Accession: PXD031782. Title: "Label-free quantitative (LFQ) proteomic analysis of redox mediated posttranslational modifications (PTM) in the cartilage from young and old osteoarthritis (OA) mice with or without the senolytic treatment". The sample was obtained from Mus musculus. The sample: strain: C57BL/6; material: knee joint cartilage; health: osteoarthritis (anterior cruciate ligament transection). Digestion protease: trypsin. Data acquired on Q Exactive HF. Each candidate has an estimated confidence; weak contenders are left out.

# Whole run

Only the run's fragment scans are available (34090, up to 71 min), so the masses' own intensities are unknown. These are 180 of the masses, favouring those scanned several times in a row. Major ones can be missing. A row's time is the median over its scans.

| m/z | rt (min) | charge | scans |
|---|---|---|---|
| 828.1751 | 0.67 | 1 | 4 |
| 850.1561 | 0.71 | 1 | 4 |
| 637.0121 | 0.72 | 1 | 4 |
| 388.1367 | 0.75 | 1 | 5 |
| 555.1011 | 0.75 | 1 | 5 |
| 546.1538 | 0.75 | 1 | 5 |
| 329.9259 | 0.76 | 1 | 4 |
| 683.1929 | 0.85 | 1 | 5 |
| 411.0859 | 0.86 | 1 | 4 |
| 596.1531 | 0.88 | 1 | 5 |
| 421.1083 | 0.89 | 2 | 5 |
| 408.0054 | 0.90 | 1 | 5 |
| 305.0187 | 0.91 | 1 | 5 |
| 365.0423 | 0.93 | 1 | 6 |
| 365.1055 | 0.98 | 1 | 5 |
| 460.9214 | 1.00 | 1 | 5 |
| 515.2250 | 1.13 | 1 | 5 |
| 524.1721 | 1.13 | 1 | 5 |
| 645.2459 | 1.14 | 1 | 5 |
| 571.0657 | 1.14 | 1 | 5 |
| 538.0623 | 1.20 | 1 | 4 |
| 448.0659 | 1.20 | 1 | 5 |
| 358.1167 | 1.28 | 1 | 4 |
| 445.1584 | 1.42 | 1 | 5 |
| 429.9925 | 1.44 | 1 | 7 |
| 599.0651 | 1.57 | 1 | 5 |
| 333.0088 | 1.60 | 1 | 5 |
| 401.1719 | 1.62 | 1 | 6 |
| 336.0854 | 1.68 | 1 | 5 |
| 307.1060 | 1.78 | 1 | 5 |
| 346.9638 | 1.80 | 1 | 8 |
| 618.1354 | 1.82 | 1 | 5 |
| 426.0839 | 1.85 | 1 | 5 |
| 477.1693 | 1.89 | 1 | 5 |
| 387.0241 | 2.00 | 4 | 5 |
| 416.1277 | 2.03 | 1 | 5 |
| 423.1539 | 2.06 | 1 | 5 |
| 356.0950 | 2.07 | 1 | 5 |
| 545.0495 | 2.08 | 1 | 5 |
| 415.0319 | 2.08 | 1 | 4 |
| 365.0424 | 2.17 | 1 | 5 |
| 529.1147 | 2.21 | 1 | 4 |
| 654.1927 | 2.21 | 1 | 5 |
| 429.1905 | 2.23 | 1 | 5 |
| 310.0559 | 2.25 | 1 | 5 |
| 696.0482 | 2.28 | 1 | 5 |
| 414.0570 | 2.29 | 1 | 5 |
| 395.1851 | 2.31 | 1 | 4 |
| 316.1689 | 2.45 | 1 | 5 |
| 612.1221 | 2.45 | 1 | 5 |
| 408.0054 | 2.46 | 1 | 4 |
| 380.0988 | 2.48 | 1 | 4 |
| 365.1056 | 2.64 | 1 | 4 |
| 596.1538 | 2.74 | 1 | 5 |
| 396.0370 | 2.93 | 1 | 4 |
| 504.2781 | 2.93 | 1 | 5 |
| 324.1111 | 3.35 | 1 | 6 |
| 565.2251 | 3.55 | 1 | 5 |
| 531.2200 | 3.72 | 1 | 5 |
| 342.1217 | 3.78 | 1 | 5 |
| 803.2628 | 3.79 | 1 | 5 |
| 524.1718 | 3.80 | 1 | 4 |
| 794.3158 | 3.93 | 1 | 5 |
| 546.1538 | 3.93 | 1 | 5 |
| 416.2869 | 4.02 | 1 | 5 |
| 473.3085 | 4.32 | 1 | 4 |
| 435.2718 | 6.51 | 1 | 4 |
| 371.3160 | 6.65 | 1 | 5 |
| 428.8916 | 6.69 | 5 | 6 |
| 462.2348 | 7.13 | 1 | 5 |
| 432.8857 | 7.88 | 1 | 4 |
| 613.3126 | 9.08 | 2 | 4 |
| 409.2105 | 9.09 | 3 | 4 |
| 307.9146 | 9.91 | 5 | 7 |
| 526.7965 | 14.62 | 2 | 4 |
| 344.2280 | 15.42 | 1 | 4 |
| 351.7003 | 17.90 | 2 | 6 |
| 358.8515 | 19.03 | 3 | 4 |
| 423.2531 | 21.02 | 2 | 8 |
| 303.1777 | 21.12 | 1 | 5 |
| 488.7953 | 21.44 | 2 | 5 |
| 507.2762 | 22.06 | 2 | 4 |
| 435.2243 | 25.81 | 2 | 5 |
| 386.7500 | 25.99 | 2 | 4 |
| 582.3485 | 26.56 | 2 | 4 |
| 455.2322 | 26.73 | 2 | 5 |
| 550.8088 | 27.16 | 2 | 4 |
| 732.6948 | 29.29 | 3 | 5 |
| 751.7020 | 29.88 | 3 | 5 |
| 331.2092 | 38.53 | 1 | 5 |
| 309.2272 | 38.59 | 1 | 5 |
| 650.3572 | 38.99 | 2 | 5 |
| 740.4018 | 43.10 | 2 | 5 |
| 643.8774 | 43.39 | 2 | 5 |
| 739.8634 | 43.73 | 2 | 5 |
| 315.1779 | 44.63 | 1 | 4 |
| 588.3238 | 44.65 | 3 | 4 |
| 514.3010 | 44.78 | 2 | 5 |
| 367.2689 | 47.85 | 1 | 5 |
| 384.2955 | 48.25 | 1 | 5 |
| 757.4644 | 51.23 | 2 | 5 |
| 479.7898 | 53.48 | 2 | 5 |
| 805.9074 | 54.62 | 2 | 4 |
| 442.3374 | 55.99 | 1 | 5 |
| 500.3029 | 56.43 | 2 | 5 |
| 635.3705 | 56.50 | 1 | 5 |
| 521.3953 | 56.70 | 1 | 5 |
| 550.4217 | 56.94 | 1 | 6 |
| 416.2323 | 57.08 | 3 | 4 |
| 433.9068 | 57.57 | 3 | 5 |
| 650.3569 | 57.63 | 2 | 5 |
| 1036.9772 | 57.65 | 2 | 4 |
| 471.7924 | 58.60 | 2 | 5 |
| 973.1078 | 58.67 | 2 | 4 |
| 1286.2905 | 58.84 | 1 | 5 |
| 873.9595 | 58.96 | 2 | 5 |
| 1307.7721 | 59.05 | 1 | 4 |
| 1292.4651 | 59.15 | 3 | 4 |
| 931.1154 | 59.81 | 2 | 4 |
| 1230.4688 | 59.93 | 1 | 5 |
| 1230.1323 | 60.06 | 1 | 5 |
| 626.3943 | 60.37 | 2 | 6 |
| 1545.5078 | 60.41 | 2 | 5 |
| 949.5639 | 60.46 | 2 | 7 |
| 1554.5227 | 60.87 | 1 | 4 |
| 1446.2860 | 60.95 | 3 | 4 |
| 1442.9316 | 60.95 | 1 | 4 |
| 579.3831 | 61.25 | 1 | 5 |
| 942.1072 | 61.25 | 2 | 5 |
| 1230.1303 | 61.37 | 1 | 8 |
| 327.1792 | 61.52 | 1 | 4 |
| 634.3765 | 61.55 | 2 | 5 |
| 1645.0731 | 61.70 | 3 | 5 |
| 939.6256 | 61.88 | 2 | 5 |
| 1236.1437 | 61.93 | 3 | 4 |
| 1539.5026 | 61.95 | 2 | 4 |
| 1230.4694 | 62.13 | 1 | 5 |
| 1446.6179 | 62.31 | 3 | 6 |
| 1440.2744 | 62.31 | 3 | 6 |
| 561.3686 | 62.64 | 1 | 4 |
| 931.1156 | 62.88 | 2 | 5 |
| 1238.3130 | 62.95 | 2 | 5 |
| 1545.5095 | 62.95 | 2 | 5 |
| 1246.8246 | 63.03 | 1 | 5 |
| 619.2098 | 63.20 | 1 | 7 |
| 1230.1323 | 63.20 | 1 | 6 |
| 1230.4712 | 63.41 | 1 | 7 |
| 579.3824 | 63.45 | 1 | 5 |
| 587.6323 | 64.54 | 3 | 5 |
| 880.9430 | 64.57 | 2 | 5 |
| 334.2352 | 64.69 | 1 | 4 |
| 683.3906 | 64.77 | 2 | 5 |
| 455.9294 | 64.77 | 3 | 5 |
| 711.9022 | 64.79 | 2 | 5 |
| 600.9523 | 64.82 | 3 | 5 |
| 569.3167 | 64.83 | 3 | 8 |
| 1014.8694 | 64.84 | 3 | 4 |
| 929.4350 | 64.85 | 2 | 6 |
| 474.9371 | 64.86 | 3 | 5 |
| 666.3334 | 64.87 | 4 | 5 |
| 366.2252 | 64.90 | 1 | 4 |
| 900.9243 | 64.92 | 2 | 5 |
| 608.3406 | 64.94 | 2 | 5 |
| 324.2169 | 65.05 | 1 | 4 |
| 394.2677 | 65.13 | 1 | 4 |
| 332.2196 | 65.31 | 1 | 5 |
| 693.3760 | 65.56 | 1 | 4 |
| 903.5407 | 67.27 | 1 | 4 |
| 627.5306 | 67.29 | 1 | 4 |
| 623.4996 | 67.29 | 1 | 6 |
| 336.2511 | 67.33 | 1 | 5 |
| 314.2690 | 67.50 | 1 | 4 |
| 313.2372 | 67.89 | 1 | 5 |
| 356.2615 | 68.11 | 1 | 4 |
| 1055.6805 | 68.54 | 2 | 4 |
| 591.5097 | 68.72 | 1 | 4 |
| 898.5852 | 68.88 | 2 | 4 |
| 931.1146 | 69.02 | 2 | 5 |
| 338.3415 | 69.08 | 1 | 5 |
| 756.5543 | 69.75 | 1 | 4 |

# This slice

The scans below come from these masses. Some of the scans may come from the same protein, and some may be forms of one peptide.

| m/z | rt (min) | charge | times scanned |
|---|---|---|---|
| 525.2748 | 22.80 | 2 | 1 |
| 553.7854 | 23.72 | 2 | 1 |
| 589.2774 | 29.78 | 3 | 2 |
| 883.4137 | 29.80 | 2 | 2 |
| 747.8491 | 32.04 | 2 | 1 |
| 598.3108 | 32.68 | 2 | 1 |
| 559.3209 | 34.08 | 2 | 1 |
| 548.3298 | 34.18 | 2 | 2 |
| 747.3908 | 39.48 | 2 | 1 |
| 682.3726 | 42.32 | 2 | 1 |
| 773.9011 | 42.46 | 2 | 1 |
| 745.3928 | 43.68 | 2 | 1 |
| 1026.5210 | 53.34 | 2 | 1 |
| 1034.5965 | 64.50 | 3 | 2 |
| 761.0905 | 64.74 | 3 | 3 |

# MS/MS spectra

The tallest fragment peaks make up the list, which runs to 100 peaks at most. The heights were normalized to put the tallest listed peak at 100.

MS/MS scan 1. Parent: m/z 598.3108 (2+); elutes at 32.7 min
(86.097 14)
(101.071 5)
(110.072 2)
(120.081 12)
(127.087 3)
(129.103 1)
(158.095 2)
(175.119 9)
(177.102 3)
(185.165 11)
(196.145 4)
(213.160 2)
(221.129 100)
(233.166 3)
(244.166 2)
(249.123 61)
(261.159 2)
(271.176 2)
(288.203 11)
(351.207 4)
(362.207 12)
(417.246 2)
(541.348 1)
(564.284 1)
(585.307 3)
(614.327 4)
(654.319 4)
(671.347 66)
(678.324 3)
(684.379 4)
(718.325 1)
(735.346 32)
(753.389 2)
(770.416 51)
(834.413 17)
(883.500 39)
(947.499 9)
Proposed sequence: TFLVGNM[+15.9949]EIR - 0.99
Source protein: Cartilage intermediate layer protein 1 (Cilp, Q66K08)
Marked peaks:
175.119: y1
288.203: y2
417.246: y3
564.284: y4
678.324: y5
735.346: y6
834.413: y7
947.499: y8
249.123: b2
362.207: b3
158.095: y1-NH3
271.176: y2-NH3
671.347: y6-CH4SO
718.325: y6-NH3
770.416: y7-CH4SO
883.500: y8-CH4SO
614.327: b6-H2O
221.129: a2
185.165: int. LV-CO
213.160: int. LV
233.166: int. FL-CO
261.159: int. FL
86.097: imm L/I
120.081: imm F

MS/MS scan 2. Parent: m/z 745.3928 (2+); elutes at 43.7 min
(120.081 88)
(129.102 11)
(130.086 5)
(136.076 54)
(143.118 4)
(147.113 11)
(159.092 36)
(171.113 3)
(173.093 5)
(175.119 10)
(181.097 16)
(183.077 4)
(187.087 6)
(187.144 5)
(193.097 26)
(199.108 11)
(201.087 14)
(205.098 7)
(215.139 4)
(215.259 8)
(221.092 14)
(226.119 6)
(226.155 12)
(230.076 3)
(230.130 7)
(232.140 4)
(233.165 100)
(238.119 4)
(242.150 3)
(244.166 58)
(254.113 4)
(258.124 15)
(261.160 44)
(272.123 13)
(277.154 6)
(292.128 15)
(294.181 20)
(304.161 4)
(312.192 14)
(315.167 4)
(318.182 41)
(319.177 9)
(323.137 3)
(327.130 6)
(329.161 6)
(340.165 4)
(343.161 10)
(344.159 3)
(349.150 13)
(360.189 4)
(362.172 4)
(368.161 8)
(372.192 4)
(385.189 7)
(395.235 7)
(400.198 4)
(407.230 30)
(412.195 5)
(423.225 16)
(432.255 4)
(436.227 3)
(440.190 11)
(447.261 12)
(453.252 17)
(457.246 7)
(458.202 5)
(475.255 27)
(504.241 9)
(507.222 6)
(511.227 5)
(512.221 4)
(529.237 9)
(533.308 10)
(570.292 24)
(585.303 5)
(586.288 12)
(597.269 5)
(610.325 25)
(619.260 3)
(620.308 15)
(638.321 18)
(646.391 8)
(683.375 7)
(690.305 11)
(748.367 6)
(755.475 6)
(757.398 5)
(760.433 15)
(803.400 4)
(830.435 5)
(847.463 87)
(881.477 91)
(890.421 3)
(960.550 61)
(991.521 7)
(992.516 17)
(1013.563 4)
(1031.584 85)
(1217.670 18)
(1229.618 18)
Proposed sequence: LFGYQPTIYYPK - 0.98
Source protein: NAD(P)H-hydrate epimerase (Naxe, Q8K4Z3)
Marked peaks:
147.113: y1
244.166: y2
407.230: y3
570.292: y4
683.375: y5
881.477: y7
1229.618: y10
261.160: b2
318.182: b3
129.102: y1-H2O
130.086: y1-NH3
226.155: y2-H2O
991.521: y8-H2O
992.516: y8-NH3
233.165: a2
294.181: int. PTI-H2O
312.192: int. PTI
349.150: int. GYQ
368.161: int. FGY
475.255: int. PTIY
638.321: int. PTIYY
120.081: imm F
136.076: imm Y
Likely also present: EAAWAISNLTISGR/2 at m/z 744.89, with y1 175.119, b2 201.087, y2 232.140, b3 272.123, y4 432.255, b4 458.202, b5 529.237, y5 533.308, y6 646.391, y7 760.433, y8 847.463, y9 960.550, y10 1031.584, y11 1217.670

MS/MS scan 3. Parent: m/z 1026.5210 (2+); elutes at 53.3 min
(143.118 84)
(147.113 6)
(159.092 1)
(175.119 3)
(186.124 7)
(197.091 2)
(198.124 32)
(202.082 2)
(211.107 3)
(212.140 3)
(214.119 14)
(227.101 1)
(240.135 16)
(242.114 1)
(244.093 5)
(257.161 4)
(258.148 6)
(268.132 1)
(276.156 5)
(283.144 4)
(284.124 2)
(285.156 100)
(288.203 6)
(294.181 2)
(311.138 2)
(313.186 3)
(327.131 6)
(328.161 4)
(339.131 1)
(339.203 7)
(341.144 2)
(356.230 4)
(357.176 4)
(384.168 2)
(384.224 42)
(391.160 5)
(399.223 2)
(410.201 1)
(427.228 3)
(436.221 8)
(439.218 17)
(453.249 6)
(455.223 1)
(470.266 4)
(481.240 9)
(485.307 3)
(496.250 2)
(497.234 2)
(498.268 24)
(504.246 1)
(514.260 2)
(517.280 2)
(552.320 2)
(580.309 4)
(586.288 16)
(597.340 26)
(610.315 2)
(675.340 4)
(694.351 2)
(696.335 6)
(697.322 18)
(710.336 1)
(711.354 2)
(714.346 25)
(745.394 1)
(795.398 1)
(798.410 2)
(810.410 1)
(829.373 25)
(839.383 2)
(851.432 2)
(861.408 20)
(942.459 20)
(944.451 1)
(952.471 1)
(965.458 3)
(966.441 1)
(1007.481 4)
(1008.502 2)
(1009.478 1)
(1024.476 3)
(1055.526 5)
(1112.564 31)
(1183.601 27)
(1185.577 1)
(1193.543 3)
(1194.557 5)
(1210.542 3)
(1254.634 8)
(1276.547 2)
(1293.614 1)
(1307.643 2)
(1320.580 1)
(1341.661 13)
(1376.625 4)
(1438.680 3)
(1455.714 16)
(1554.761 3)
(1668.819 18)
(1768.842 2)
Proposed sequence: [+57.0215]-INVNVNSAAGLLDQFYEK - 0.65; alternatively none of these - 0.35
Source protein: Sushi repeat-containing protein SRPX2 (Srpx2, Q8R054), if the peptide is right
Marked peaks:
147.113: y1
276.156: y2
439.218: y3
586.288: y4
714.346: y5
829.373: y6
942.459: y7
1112.564: y9
1183.601: y10
1254.634: y11
1341.661: y12
1455.714: y13
1668.819: y15
285.156: b2
384.224: b3
498.268: b4
597.340: b5
798.410: b7
258.148: y2-H2O
696.335: y5-H2O
697.322: y5-NH3
1438.680: y13-NH3
268.132: b2-NH3
481.240: b4-NH3
580.309: b5-NH3
694.351: b6-NH3
851.432: b8-H2O
143.118: a1
257.161: a2
356.230: a3
186.124: int. NV-CO
202.082: int. NS
214.119: int. NV
244.093: int. DQ
283.144: int. FY-CO
311.138: int. FY
313.186: int. VNV
328.161: int. NVN
357.176: int. LDQ
391.160: int. DQF
399.223: int. GLLD
427.228: int. NVNV
504.246: int. LDQF

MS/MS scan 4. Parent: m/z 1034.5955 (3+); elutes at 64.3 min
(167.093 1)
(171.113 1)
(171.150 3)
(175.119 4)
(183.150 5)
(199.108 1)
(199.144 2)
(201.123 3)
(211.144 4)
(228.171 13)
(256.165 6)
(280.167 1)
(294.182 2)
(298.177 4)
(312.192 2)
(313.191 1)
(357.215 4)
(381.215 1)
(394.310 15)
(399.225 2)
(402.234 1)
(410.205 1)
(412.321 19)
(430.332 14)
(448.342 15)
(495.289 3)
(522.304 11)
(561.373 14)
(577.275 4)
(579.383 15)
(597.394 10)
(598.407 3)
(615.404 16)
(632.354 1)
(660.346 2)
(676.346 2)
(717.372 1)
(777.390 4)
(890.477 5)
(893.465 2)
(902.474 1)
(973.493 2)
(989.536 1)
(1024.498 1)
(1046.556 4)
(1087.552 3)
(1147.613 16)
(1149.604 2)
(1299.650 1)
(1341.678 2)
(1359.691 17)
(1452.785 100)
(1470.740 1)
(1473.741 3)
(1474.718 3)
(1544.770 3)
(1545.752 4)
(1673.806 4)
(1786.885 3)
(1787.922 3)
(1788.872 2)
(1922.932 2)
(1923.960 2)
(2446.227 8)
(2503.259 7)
Proposed sequence: unidentified

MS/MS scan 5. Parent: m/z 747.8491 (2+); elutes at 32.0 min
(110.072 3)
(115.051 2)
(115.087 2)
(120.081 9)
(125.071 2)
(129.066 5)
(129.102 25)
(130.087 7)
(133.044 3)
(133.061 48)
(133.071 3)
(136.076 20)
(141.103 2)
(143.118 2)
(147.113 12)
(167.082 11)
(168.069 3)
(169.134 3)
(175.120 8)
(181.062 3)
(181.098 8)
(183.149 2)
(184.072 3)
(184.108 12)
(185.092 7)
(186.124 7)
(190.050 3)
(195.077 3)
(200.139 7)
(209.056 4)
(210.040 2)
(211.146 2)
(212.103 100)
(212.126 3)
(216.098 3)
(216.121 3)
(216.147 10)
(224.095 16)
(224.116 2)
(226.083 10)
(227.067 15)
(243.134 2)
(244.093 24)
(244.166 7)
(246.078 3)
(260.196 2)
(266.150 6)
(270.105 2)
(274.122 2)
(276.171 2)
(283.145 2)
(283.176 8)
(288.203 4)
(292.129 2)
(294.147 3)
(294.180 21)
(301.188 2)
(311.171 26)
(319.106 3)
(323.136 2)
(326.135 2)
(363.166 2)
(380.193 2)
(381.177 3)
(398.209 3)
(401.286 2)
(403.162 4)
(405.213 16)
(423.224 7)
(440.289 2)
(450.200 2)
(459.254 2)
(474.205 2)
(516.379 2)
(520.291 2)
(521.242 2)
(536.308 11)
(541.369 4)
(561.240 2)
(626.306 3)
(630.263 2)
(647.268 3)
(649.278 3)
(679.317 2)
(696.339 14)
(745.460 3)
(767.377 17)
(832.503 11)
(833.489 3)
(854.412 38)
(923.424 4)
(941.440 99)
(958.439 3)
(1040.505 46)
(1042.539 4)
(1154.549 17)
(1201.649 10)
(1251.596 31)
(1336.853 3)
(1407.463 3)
Proposed sequence: DQPNVSSAC[+57.0215]LEFK - 0.99
Source protein: Cartilage intermediate layer protein 1 (Cilp, Q66K08)
Marked peaks:
147.113: y1
294.180: y2
423.224: y3
536.308: y4
696.339: y5
767.377: y6
854.412: y7
941.440: y8
1040.505: y9
1154.549: y10
1251.596: y11
626.306: y11^2
244.093: b2
129.102: y1-H2O
130.087: y1-NH3
276.171: y2-H2O
405.213: y3-H2O
679.317: y5-NH3
923.424: y8-H2O
226.083: b2-H2O
227.067: b2-NH3
323.136: b3-H2O
216.098: a2
184.108: int. PN-CO
212.103: int. PN
243.134: int. LE
274.122: int. C[+57.0215]L
311.171: int. PNV
319.106: int. SAC[+57.0215]
403.162: int. C[+57.0215]LE
474.205: int. AC[+57.0215]LE
120.081: imm F
133.044: imm C(cam)

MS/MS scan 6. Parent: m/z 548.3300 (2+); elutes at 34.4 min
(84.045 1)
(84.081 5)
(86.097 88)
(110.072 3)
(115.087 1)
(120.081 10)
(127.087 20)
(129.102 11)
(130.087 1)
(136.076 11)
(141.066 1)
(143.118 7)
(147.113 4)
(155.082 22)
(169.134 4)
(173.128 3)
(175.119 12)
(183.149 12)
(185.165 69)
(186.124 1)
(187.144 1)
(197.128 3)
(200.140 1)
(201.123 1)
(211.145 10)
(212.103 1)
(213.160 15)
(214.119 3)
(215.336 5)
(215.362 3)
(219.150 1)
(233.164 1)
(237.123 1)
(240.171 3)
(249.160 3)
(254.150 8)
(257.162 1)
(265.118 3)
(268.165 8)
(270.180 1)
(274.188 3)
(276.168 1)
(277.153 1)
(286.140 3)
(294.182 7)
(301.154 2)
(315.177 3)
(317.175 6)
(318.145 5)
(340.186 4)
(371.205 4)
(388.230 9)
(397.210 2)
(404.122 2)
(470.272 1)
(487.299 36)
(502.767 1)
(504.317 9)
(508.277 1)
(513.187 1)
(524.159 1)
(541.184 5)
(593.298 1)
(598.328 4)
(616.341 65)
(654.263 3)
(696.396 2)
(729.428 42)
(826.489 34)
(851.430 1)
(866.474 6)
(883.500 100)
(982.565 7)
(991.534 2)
Proposed sequence: IVGPLEVNVR - 0.99
Source protein: Cartilage intermediate layer protein 1 (Cilp, Q66K08)
Marked peaks:
175.119: y1
274.188: y2
388.230: y3
487.299: y4
616.341: y5
729.428: y6
883.500: y8
982.565: y9
213.160: b2
270.180: b3
257.162: y2-NH3
371.205: y3-NH3
470.272: y4-NH3
598.328: y5-H2O
866.474: y8-NH3
185.165: a2
127.087: int. GP-CO
155.082: int. GP
183.149: int. PL-CO
186.124: int. VN-CO
211.145: int. PL
214.119: int. VN
254.150: int. VGP
268.165: int. GPL
340.186: int. PLE
397.210: int. GPLE
84.045: imm E-H2O
86.097: imm L/I

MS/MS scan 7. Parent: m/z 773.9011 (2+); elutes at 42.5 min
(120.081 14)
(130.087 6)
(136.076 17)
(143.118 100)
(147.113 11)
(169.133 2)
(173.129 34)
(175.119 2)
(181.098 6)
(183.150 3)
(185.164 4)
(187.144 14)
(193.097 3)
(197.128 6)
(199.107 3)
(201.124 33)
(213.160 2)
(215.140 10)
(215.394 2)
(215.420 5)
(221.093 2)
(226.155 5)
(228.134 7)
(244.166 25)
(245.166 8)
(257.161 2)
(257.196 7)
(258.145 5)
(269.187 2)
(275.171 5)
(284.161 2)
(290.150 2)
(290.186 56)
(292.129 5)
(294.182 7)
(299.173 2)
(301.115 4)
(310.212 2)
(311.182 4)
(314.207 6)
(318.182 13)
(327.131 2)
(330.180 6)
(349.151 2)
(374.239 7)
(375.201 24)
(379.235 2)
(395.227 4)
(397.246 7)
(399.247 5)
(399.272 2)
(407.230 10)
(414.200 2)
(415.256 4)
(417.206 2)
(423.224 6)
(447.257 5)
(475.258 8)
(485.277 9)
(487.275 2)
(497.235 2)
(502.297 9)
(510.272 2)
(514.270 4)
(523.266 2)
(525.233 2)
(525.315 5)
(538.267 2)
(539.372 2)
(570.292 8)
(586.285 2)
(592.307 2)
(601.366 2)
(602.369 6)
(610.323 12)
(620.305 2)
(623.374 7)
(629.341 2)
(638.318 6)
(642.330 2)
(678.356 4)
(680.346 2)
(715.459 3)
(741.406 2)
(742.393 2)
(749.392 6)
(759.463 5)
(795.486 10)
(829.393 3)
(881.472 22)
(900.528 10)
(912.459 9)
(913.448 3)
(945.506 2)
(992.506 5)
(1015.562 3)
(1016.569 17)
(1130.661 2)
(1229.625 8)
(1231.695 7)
Relative to scan 2, the neutral mass is about 57.02 Da heavier. Recurring here: scan 2's y1, y2, y3, y4, y7 and y10. Moved by the same mass: scan 2's b2 to 318.182, b3 to 375.201.
Proposed sequence: [+57.0215]-LFGYQPTIYYPK - 0.75; alternatively none of these - 0.25
Source protein: NAD(P)H-hydrate epimerase (Naxe, Q8K4Z3), if the peptide is right
Marked peaks:
147.113: y1
244.166: y2
407.230: y3
570.292: y4
881.472: y7
1229.625: y10
318.182: b2
375.201: b3
538.267: b4
130.087: y1-NH3
226.155: y2-H2O
992.506: y8-NH3
143.118: a1
290.186: a2
510.272: a4
181.098: int. PT-H2O
187.144: int. TI-CO
193.097: int. GY-CO
197.128: int. TI-H2O
199.107: int. PT
215.140: int. TI
221.093: int. GY
292.129: int. YQ
327.131: int. YY
349.151: int. GYQ
475.258: int. PTIY
638.318: int. PTIYY
120.081: imm F
136.076: imm Y

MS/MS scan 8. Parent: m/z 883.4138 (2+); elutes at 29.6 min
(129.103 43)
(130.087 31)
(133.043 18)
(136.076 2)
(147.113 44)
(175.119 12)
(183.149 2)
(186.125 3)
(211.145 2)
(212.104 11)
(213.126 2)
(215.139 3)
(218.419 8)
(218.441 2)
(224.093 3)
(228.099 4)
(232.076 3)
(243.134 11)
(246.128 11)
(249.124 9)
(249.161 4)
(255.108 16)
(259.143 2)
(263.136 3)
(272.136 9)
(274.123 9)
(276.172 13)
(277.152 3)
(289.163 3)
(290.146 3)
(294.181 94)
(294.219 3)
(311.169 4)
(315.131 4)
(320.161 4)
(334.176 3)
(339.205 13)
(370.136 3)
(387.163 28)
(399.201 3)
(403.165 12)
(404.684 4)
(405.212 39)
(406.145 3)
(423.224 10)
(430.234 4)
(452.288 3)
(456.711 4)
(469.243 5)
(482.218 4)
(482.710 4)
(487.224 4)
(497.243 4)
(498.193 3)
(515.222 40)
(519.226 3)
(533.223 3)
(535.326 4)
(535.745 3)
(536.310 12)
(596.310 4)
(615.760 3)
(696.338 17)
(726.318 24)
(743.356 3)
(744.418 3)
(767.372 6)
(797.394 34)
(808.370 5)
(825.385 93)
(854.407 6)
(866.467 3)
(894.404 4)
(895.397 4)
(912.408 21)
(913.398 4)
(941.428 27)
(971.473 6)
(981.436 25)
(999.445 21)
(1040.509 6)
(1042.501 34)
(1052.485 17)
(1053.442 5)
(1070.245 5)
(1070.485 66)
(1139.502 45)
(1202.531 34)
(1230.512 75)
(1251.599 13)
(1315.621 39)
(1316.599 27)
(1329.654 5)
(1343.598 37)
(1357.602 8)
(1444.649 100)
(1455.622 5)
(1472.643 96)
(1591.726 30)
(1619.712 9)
Against scan 5, the neutral mass is about 271.13 Da heavier. The peaks in common include scan 5's y2, y3, y4, y5, y6, y7, y9 and y11. Shifted by that mass: scan 5's b2 to 515.222 (b4 here).
Proposed sequence: DRDQPNVSSAC[+57.0215]LEFK - 0.99
Source protein: Cartilage intermediate layer protein 1 (Cilp, Q66K08)
Marked peaks:
147.113: y1
294.181: y2
423.224: y3
536.310: y4
696.338: y5
767.372: y6
854.407: y7
1040.509: y9
1251.599: y11
272.136: b2
387.163: b3
515.222: b4
726.318: b6
825.385: b7
912.408: b8
456.711: b8^2
999.445: b9
1070.485: b10
535.745: b10^2
1230.512: b11
615.760: b11^2
1343.598: b12
1472.643: b13
1619.712: b14
129.103: y1-H2O
130.087: y1-NH3
276.172: y2-H2O
277.152: y2-NH3
405.212: y3-H2O
255.108: b2-NH3
370.136: b3-NH3
498.193: b4-NH3
404.684: b7-NH3^2
894.404: b8-H2O
895.397: b8-NH3
981.436: b9-H2O
1052.485: b10-H2O
1455.622: b13-NH3
487.224: a4
797.394: a7
1444.649: a13
1591.726: a14
212.104: int. PN
215.139: int. LE-CO
232.076: int. AC[+57.0215]
243.134: int. LE
246.128: int. C[+57.0215]L-CO
274.123: int. C[+57.0215]L
311.169: int. PNV
403.165: int. C[+57.0215]LE
497.243: int. RDQP
133.043: imm C(cam)

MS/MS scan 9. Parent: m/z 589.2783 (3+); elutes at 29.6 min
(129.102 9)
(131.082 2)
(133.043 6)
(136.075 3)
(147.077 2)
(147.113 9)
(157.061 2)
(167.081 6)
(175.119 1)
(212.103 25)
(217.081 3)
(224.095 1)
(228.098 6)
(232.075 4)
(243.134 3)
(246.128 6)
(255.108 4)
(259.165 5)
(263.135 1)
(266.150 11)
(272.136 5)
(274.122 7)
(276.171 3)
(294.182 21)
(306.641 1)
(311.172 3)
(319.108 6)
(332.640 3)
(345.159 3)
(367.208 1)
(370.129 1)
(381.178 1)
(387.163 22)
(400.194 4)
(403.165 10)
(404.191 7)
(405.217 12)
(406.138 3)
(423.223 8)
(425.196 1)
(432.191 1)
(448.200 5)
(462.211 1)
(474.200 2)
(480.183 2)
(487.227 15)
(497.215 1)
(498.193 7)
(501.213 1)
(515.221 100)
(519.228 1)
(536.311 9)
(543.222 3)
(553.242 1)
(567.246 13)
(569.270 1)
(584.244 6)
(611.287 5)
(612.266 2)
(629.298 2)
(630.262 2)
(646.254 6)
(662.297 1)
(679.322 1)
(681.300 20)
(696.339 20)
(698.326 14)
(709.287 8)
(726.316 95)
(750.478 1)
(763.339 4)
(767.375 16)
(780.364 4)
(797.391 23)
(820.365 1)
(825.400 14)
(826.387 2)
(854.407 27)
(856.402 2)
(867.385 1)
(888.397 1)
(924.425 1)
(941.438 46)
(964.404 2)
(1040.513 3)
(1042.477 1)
Same neutral mass as scan 8, in a different charge state and at about the same time. Shared peaks include that scan's y1, y2, y3, y4, y5, y6, y7 and y9.
Proposed sequence: DRDQPNVSSAC[+57.0215]LEFK - 0.99
Source protein: Cartilage intermediate layer protein 1 (Cilp, Q66K08)
Marked peaks:
147.113: y1
294.182: y2
423.223: y3
536.311: y4
696.339: y5
767.375: y6
854.407: y7
941.438: y8
1040.513: y9
272.136: b2
387.163: b3
515.221: b4
306.641: b5^2
726.316: b6
129.102: y1-H2O
276.171: y2-H2O
405.217: y3-H2O
569.270: y10-NH3^2
255.108: b2-NH3
497.215: b4-H2O
498.193: b4-NH3
709.287: b6-NH3
404.191: b7-H2O^2
448.200: b8-NH3^2
487.227: a4
698.326: a6
212.103: int. PN
232.075: int. AC[+57.0215]
243.134: int. LE
246.128: int. C[+57.0215]L-CO
274.122: int. C[+57.0215]L
311.172: int. PNV
319.108: int. SAC[+57.0215]
345.159: int. AC[+57.0215]L
400.194: int. RDQ
403.165: int. C[+57.0215]LE
406.138: int. SSAC[+57.0215]
432.191: int. SAC[+57.0215]L
474.200: int. AC[+57.0215]LE
133.043: imm C(cam)

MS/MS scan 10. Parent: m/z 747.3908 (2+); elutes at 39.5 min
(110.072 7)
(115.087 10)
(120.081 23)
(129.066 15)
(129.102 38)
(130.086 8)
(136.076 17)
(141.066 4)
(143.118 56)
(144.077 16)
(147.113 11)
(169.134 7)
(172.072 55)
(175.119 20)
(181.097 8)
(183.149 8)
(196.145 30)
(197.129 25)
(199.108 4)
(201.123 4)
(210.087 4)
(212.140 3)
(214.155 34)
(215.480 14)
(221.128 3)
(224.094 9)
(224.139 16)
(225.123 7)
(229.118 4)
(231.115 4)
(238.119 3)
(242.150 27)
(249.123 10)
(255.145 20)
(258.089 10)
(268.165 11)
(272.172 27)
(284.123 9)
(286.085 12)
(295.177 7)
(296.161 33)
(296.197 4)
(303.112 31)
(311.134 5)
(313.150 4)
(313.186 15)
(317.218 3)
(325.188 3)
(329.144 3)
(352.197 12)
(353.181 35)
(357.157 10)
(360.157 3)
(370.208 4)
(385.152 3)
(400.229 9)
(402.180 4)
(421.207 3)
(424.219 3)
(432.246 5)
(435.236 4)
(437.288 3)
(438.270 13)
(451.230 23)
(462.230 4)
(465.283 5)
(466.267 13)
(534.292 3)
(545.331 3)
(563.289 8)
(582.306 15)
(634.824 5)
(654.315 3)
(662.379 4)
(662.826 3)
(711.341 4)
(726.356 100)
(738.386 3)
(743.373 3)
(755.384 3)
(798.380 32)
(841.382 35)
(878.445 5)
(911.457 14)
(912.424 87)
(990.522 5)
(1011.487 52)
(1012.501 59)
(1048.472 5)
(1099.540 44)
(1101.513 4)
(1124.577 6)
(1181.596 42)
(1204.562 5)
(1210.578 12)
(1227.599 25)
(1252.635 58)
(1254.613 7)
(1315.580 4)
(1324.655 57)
Proposed sequence: QLAGLVADYYQPR - 0.99
Source protein: Alpha-N-acetylglucosaminidase (Naglu, O88325)
Marked peaks:
175.119: y1
272.172: y2
400.229: y3
563.289: y4
726.356: y5
841.382: y6
912.424: y7
1011.487: y8
1124.577: y9
1181.596: y10
1252.635: y11
242.150: b2
313.186: b3
370.208: b4
255.145: y2-NH3
224.139: b2-H2O
225.123: b2-NH3
295.177: b3-H2O
296.161: b3-NH3
352.197: b4-H2O
353.181: b4-NH3
465.283: b5-H2O
466.267: b5-NH3
214.155: a2
738.386: parent-H2O^2
129.066: int. AG
136.076: imm Y

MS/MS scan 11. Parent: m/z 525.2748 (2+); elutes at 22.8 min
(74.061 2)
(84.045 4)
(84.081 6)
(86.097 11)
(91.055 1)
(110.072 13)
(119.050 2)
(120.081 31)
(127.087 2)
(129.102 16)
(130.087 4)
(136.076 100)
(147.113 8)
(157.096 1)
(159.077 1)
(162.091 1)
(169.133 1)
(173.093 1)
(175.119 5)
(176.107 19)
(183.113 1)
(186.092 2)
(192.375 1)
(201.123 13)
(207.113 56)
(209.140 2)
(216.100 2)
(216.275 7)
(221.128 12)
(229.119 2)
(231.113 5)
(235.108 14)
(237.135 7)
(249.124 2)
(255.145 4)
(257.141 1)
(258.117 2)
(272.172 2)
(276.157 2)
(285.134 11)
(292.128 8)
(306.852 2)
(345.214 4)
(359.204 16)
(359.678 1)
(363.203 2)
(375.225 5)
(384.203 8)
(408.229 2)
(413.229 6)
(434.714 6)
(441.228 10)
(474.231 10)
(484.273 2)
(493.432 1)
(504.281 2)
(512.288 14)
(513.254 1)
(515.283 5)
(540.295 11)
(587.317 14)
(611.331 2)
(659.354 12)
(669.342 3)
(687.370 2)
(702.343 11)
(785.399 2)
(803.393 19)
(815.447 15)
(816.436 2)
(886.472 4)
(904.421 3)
Proposed sequence: YAGVFHVEK - 0.99
Source protein: CD44 antigen (Cd44, P15379)
Marked peaks:
147.113: y1
276.157: y2
375.225: y3
512.288: y4
659.354: y5
815.447: y7
408.229: y7^2
886.472: y8
235.108: b2
292.128: b3
129.102: y1-H2O
130.087: y1-NH3
207.113: a2
157.096: int. GV
201.123: int. VE-CO
209.140: int. HV-CO
229.119: int. VE
237.135: int. HV
257.141: int. FH-CO
285.134: int. FH
384.203: int. VFH
441.228: int. GVFH
84.045: imm E-H2O
84.081: imm K-NH3
110.072: imm H
120.081: imm F
136.076: imm Y
Likely also present: FTTDLDSPR/2 at m/z 526.26, with y1 175.119, b2 249.124, y2 272.172, y3 359.204, y4 474.231, y5 587.317, y6 702.343, y7 803.393

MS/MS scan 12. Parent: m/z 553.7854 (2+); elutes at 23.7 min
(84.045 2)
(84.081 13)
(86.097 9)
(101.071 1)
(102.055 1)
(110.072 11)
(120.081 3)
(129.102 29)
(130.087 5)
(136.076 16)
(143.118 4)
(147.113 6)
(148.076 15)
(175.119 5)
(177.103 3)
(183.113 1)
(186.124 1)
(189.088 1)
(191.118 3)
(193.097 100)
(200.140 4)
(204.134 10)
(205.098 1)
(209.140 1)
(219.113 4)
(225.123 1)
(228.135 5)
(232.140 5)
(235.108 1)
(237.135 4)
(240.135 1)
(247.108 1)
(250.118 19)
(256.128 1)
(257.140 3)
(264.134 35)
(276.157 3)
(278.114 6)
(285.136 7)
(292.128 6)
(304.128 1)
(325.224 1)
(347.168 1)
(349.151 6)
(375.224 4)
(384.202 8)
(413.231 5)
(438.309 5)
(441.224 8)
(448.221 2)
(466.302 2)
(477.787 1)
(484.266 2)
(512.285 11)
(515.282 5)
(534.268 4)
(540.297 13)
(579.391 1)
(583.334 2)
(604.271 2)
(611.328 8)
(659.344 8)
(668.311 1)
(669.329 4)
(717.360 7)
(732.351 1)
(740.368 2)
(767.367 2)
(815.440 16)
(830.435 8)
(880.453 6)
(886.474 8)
Against scan 11, the neutral mass is about 57.02 Da heavier. Recurring here: that scan's y1, y2, y3, y4, y5, y7 and y8. Shifted by that mass: scan 11's b2 to 292.128, b3 to 349.151.
Proposed sequence: [+57.0215]-YAGVFHVEK - 0.85; alternatively none of these - 0.15
Source protein: CD44 antigen (Cd44, P15379)
Marked peaks:
147.113: y1
276.157: y2
375.224: y3
512.285: y4
659.344: y5
815.440: y7
886.474: y8
292.128: b2
349.151: b3
448.221: b4
732.351: b6
129.102: y1-H2O
130.087: y1-NH3
193.097: a1
264.134: a2
209.140: int. HV-CO
228.135: int. AGV
237.135: int. HV
257.140: int. FH-CO
285.136: int. FH
384.202: int. VFH
441.224: int. GVFH
84.045: imm E-H2O
84.081: imm K-NH3
102.055: imm E
110.072: imm H
120.081: imm F
136.076: imm Y

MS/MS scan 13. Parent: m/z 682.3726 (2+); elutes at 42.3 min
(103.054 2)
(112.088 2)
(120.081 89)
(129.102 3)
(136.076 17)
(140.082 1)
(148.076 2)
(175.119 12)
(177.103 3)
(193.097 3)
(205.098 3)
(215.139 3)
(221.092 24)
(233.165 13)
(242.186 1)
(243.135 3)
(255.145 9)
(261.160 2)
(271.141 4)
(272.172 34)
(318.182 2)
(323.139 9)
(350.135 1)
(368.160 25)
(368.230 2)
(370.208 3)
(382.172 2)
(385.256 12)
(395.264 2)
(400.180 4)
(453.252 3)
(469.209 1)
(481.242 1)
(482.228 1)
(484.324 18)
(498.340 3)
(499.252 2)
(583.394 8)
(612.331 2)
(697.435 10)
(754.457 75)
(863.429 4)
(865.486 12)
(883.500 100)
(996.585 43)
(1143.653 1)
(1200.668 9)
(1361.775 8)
Proposed sequence: YGFIEGNVVIPR - 0.99
Source protein: CD44 antigen (Cd44, P15379)
Marked peaks:
175.119: y1
272.172: y2
385.256: y3
484.324: y4
583.394: y5
697.435: y6
754.457: y7
883.500: y8
996.585: y9
1143.653: y10
1200.668: y11
221.092: b2
368.160: b3
481.242: b4
255.145: y2-NH3
368.230: y3-NH3
865.486: y8-H2O
193.097: a2
453.252: a4
177.103: int. GF-CO
205.098: int. GF
215.139: int. IE-CO
233.165: int. FI-CO
243.135: int. IE
261.160: int. FI
271.141: int. GNV
318.182: int. GFI
370.208: int. GNVV
400.180: int. EGNV
112.088: imm R-NH3
120.081: imm F
136.076: imm Y

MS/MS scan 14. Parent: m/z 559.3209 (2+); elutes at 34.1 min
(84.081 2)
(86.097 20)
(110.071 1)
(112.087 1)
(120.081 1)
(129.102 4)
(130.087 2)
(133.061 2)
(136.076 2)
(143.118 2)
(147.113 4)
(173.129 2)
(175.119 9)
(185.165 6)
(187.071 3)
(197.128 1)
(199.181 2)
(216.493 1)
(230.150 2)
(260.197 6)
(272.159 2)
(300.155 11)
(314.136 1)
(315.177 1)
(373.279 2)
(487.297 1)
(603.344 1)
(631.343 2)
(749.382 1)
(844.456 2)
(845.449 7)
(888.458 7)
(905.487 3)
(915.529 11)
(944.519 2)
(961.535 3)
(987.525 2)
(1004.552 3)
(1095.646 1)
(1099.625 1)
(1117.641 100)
Against scan 6, the neutral mass is about 21.98 Da heavier. Shared peaks include that scan's y1 and y4. Shifted by that mass: scan 6's y8 to 905.487, y9 to 1004.552.
Proposed sequence: IVGPLEVNVR and a sodium ion in place of a proton (+21.982 Da), position not fixed by the fragments - 0.75; alternatively none of these - 0.25
Source protein: Cartilage intermediate layer protein 1 (Cilp, Q66K08), if the peptide is right
Marked peaks:
175.119: y1
487.297: y4
905.487: y8
1004.552: y9
631.343: b6
844.456: b8
888.458: y8-NH3
987.525: y9-NH3
185.165: a2
603.344: a6
1117.641: parent
86.097: imm L/I
112.087: imm R-NH3

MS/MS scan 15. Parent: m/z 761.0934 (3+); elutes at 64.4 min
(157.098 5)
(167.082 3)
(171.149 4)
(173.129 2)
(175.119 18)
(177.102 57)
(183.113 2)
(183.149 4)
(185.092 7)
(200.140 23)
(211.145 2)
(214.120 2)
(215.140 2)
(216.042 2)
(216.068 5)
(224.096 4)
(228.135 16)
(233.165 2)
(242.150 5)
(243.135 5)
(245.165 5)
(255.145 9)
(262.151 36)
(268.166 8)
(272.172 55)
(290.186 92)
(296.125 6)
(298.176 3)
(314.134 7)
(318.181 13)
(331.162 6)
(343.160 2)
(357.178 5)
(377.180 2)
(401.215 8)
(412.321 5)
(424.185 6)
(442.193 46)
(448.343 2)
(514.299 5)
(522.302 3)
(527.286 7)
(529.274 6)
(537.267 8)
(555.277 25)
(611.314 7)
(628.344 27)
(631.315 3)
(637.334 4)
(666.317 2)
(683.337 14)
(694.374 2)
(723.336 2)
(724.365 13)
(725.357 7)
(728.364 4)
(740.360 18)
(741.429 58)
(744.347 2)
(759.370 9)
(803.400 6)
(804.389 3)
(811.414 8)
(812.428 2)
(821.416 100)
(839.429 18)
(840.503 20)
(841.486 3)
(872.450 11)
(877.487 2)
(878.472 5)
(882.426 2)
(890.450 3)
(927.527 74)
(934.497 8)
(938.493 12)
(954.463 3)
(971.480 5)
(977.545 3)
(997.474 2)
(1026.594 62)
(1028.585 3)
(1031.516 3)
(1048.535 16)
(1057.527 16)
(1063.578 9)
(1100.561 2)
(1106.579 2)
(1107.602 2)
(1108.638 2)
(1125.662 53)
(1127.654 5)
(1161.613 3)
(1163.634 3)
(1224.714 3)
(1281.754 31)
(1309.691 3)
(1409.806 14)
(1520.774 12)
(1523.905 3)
Proposed sequence: [+57.0215]-FLPSEQIQGVVVSVINLEPR - 0.70; alternatively none of these - 0.30
Source protein: Cartilage intermediate layer protein 1 (Cilp, Q66K08), if the peptide is right
Marked peaks:
175.119: y1
272.172: y2
401.215: y3
514.299: y4
628.344: y5
741.429: y6
840.503: y7
927.527: y8
1026.594: y9
1125.662: y10
1281.754: y12
1409.806: y13
318.181: b2
631.315: b5
759.370: b6
872.450: b7
1057.527: b9
255.145: y2-NH3
611.314: y5-NH3
1108.638: y10-NH3
177.102: a1
290.186: a2
157.098: int. GV
167.082: int. PS-H2O
183.149: int. LP-CO
185.092: int. PS
200.140: int. IN-CO
211.145: int. LP
215.140: int. LE-CO
228.135: int. IN
242.150: int. QI
243.135: int. LE
296.125: int. PSE-H2O
298.176: int. LPS
314.134: int. PSE
357.178: int. NLE
442.193: int. PSEQ
555.277: int. PSEQI
683.337: int. PSEQIQ

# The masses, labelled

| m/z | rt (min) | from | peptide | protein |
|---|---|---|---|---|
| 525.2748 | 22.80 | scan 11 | YAGVFHVEK | Cd44 |
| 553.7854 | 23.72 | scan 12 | [+57.0215]-YAGVFHVEK | Cd44 |
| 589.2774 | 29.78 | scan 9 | DRDQPNVSSAC[+57.0215]LEFK | Cilp |
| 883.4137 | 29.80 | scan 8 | DRDQPNVSSAC[+57.0215]LEFK | Cilp |
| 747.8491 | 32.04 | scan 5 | DQPNVSSAC[+57.0215]LEFK | Cilp |
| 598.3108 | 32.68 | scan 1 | TFLVGNM[+15.9949]EIR | Cilp |
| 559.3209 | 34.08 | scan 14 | IVGPLEVNVR, carrying a sodium ion in place of a proton (+21.982 Da) at an undetermined site (uncertain) | Cilp, if the peptide is right |
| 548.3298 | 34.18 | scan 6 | IVGPLEVNVR | Cilp |
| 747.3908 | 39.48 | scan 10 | QLAGLVADYYQPR | Naglu |
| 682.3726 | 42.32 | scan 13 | YGFIEGNVVIPR | Cd44 |
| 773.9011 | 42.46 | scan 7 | [+57.0215]-LFGYQPTIYYPK (uncertain) | Naxe, if the peptide is right |
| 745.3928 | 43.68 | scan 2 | LFGYQPTIYYPK | Naxe |
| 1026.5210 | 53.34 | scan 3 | [+57.0215]-INVNVNSAAGLLDQFYEK (uncertain) | Srpx2, if the peptide is right |
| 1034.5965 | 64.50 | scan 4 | no label | - |
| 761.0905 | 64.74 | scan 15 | [+57.0215]-FLPSEQIQGVVVSVINLEPR (uncertain) | Cilp, if the peptide is right |

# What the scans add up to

- Scans 1, 5, 6, 8 and 9: 4 peptides of Cartilage intermediate layer protein 1 (Cilp, Q66K08). These scans cover residues 728-737, 960-969 and 995-1009 of its 1184 residues. Scans 14 and 15 may belong here too.
- Scans 11, 12 and 13: 2 peptides of CD44 antigen (Cd44, P15379). These scans cover residues 32-40 and 81-92 of its 778 residues.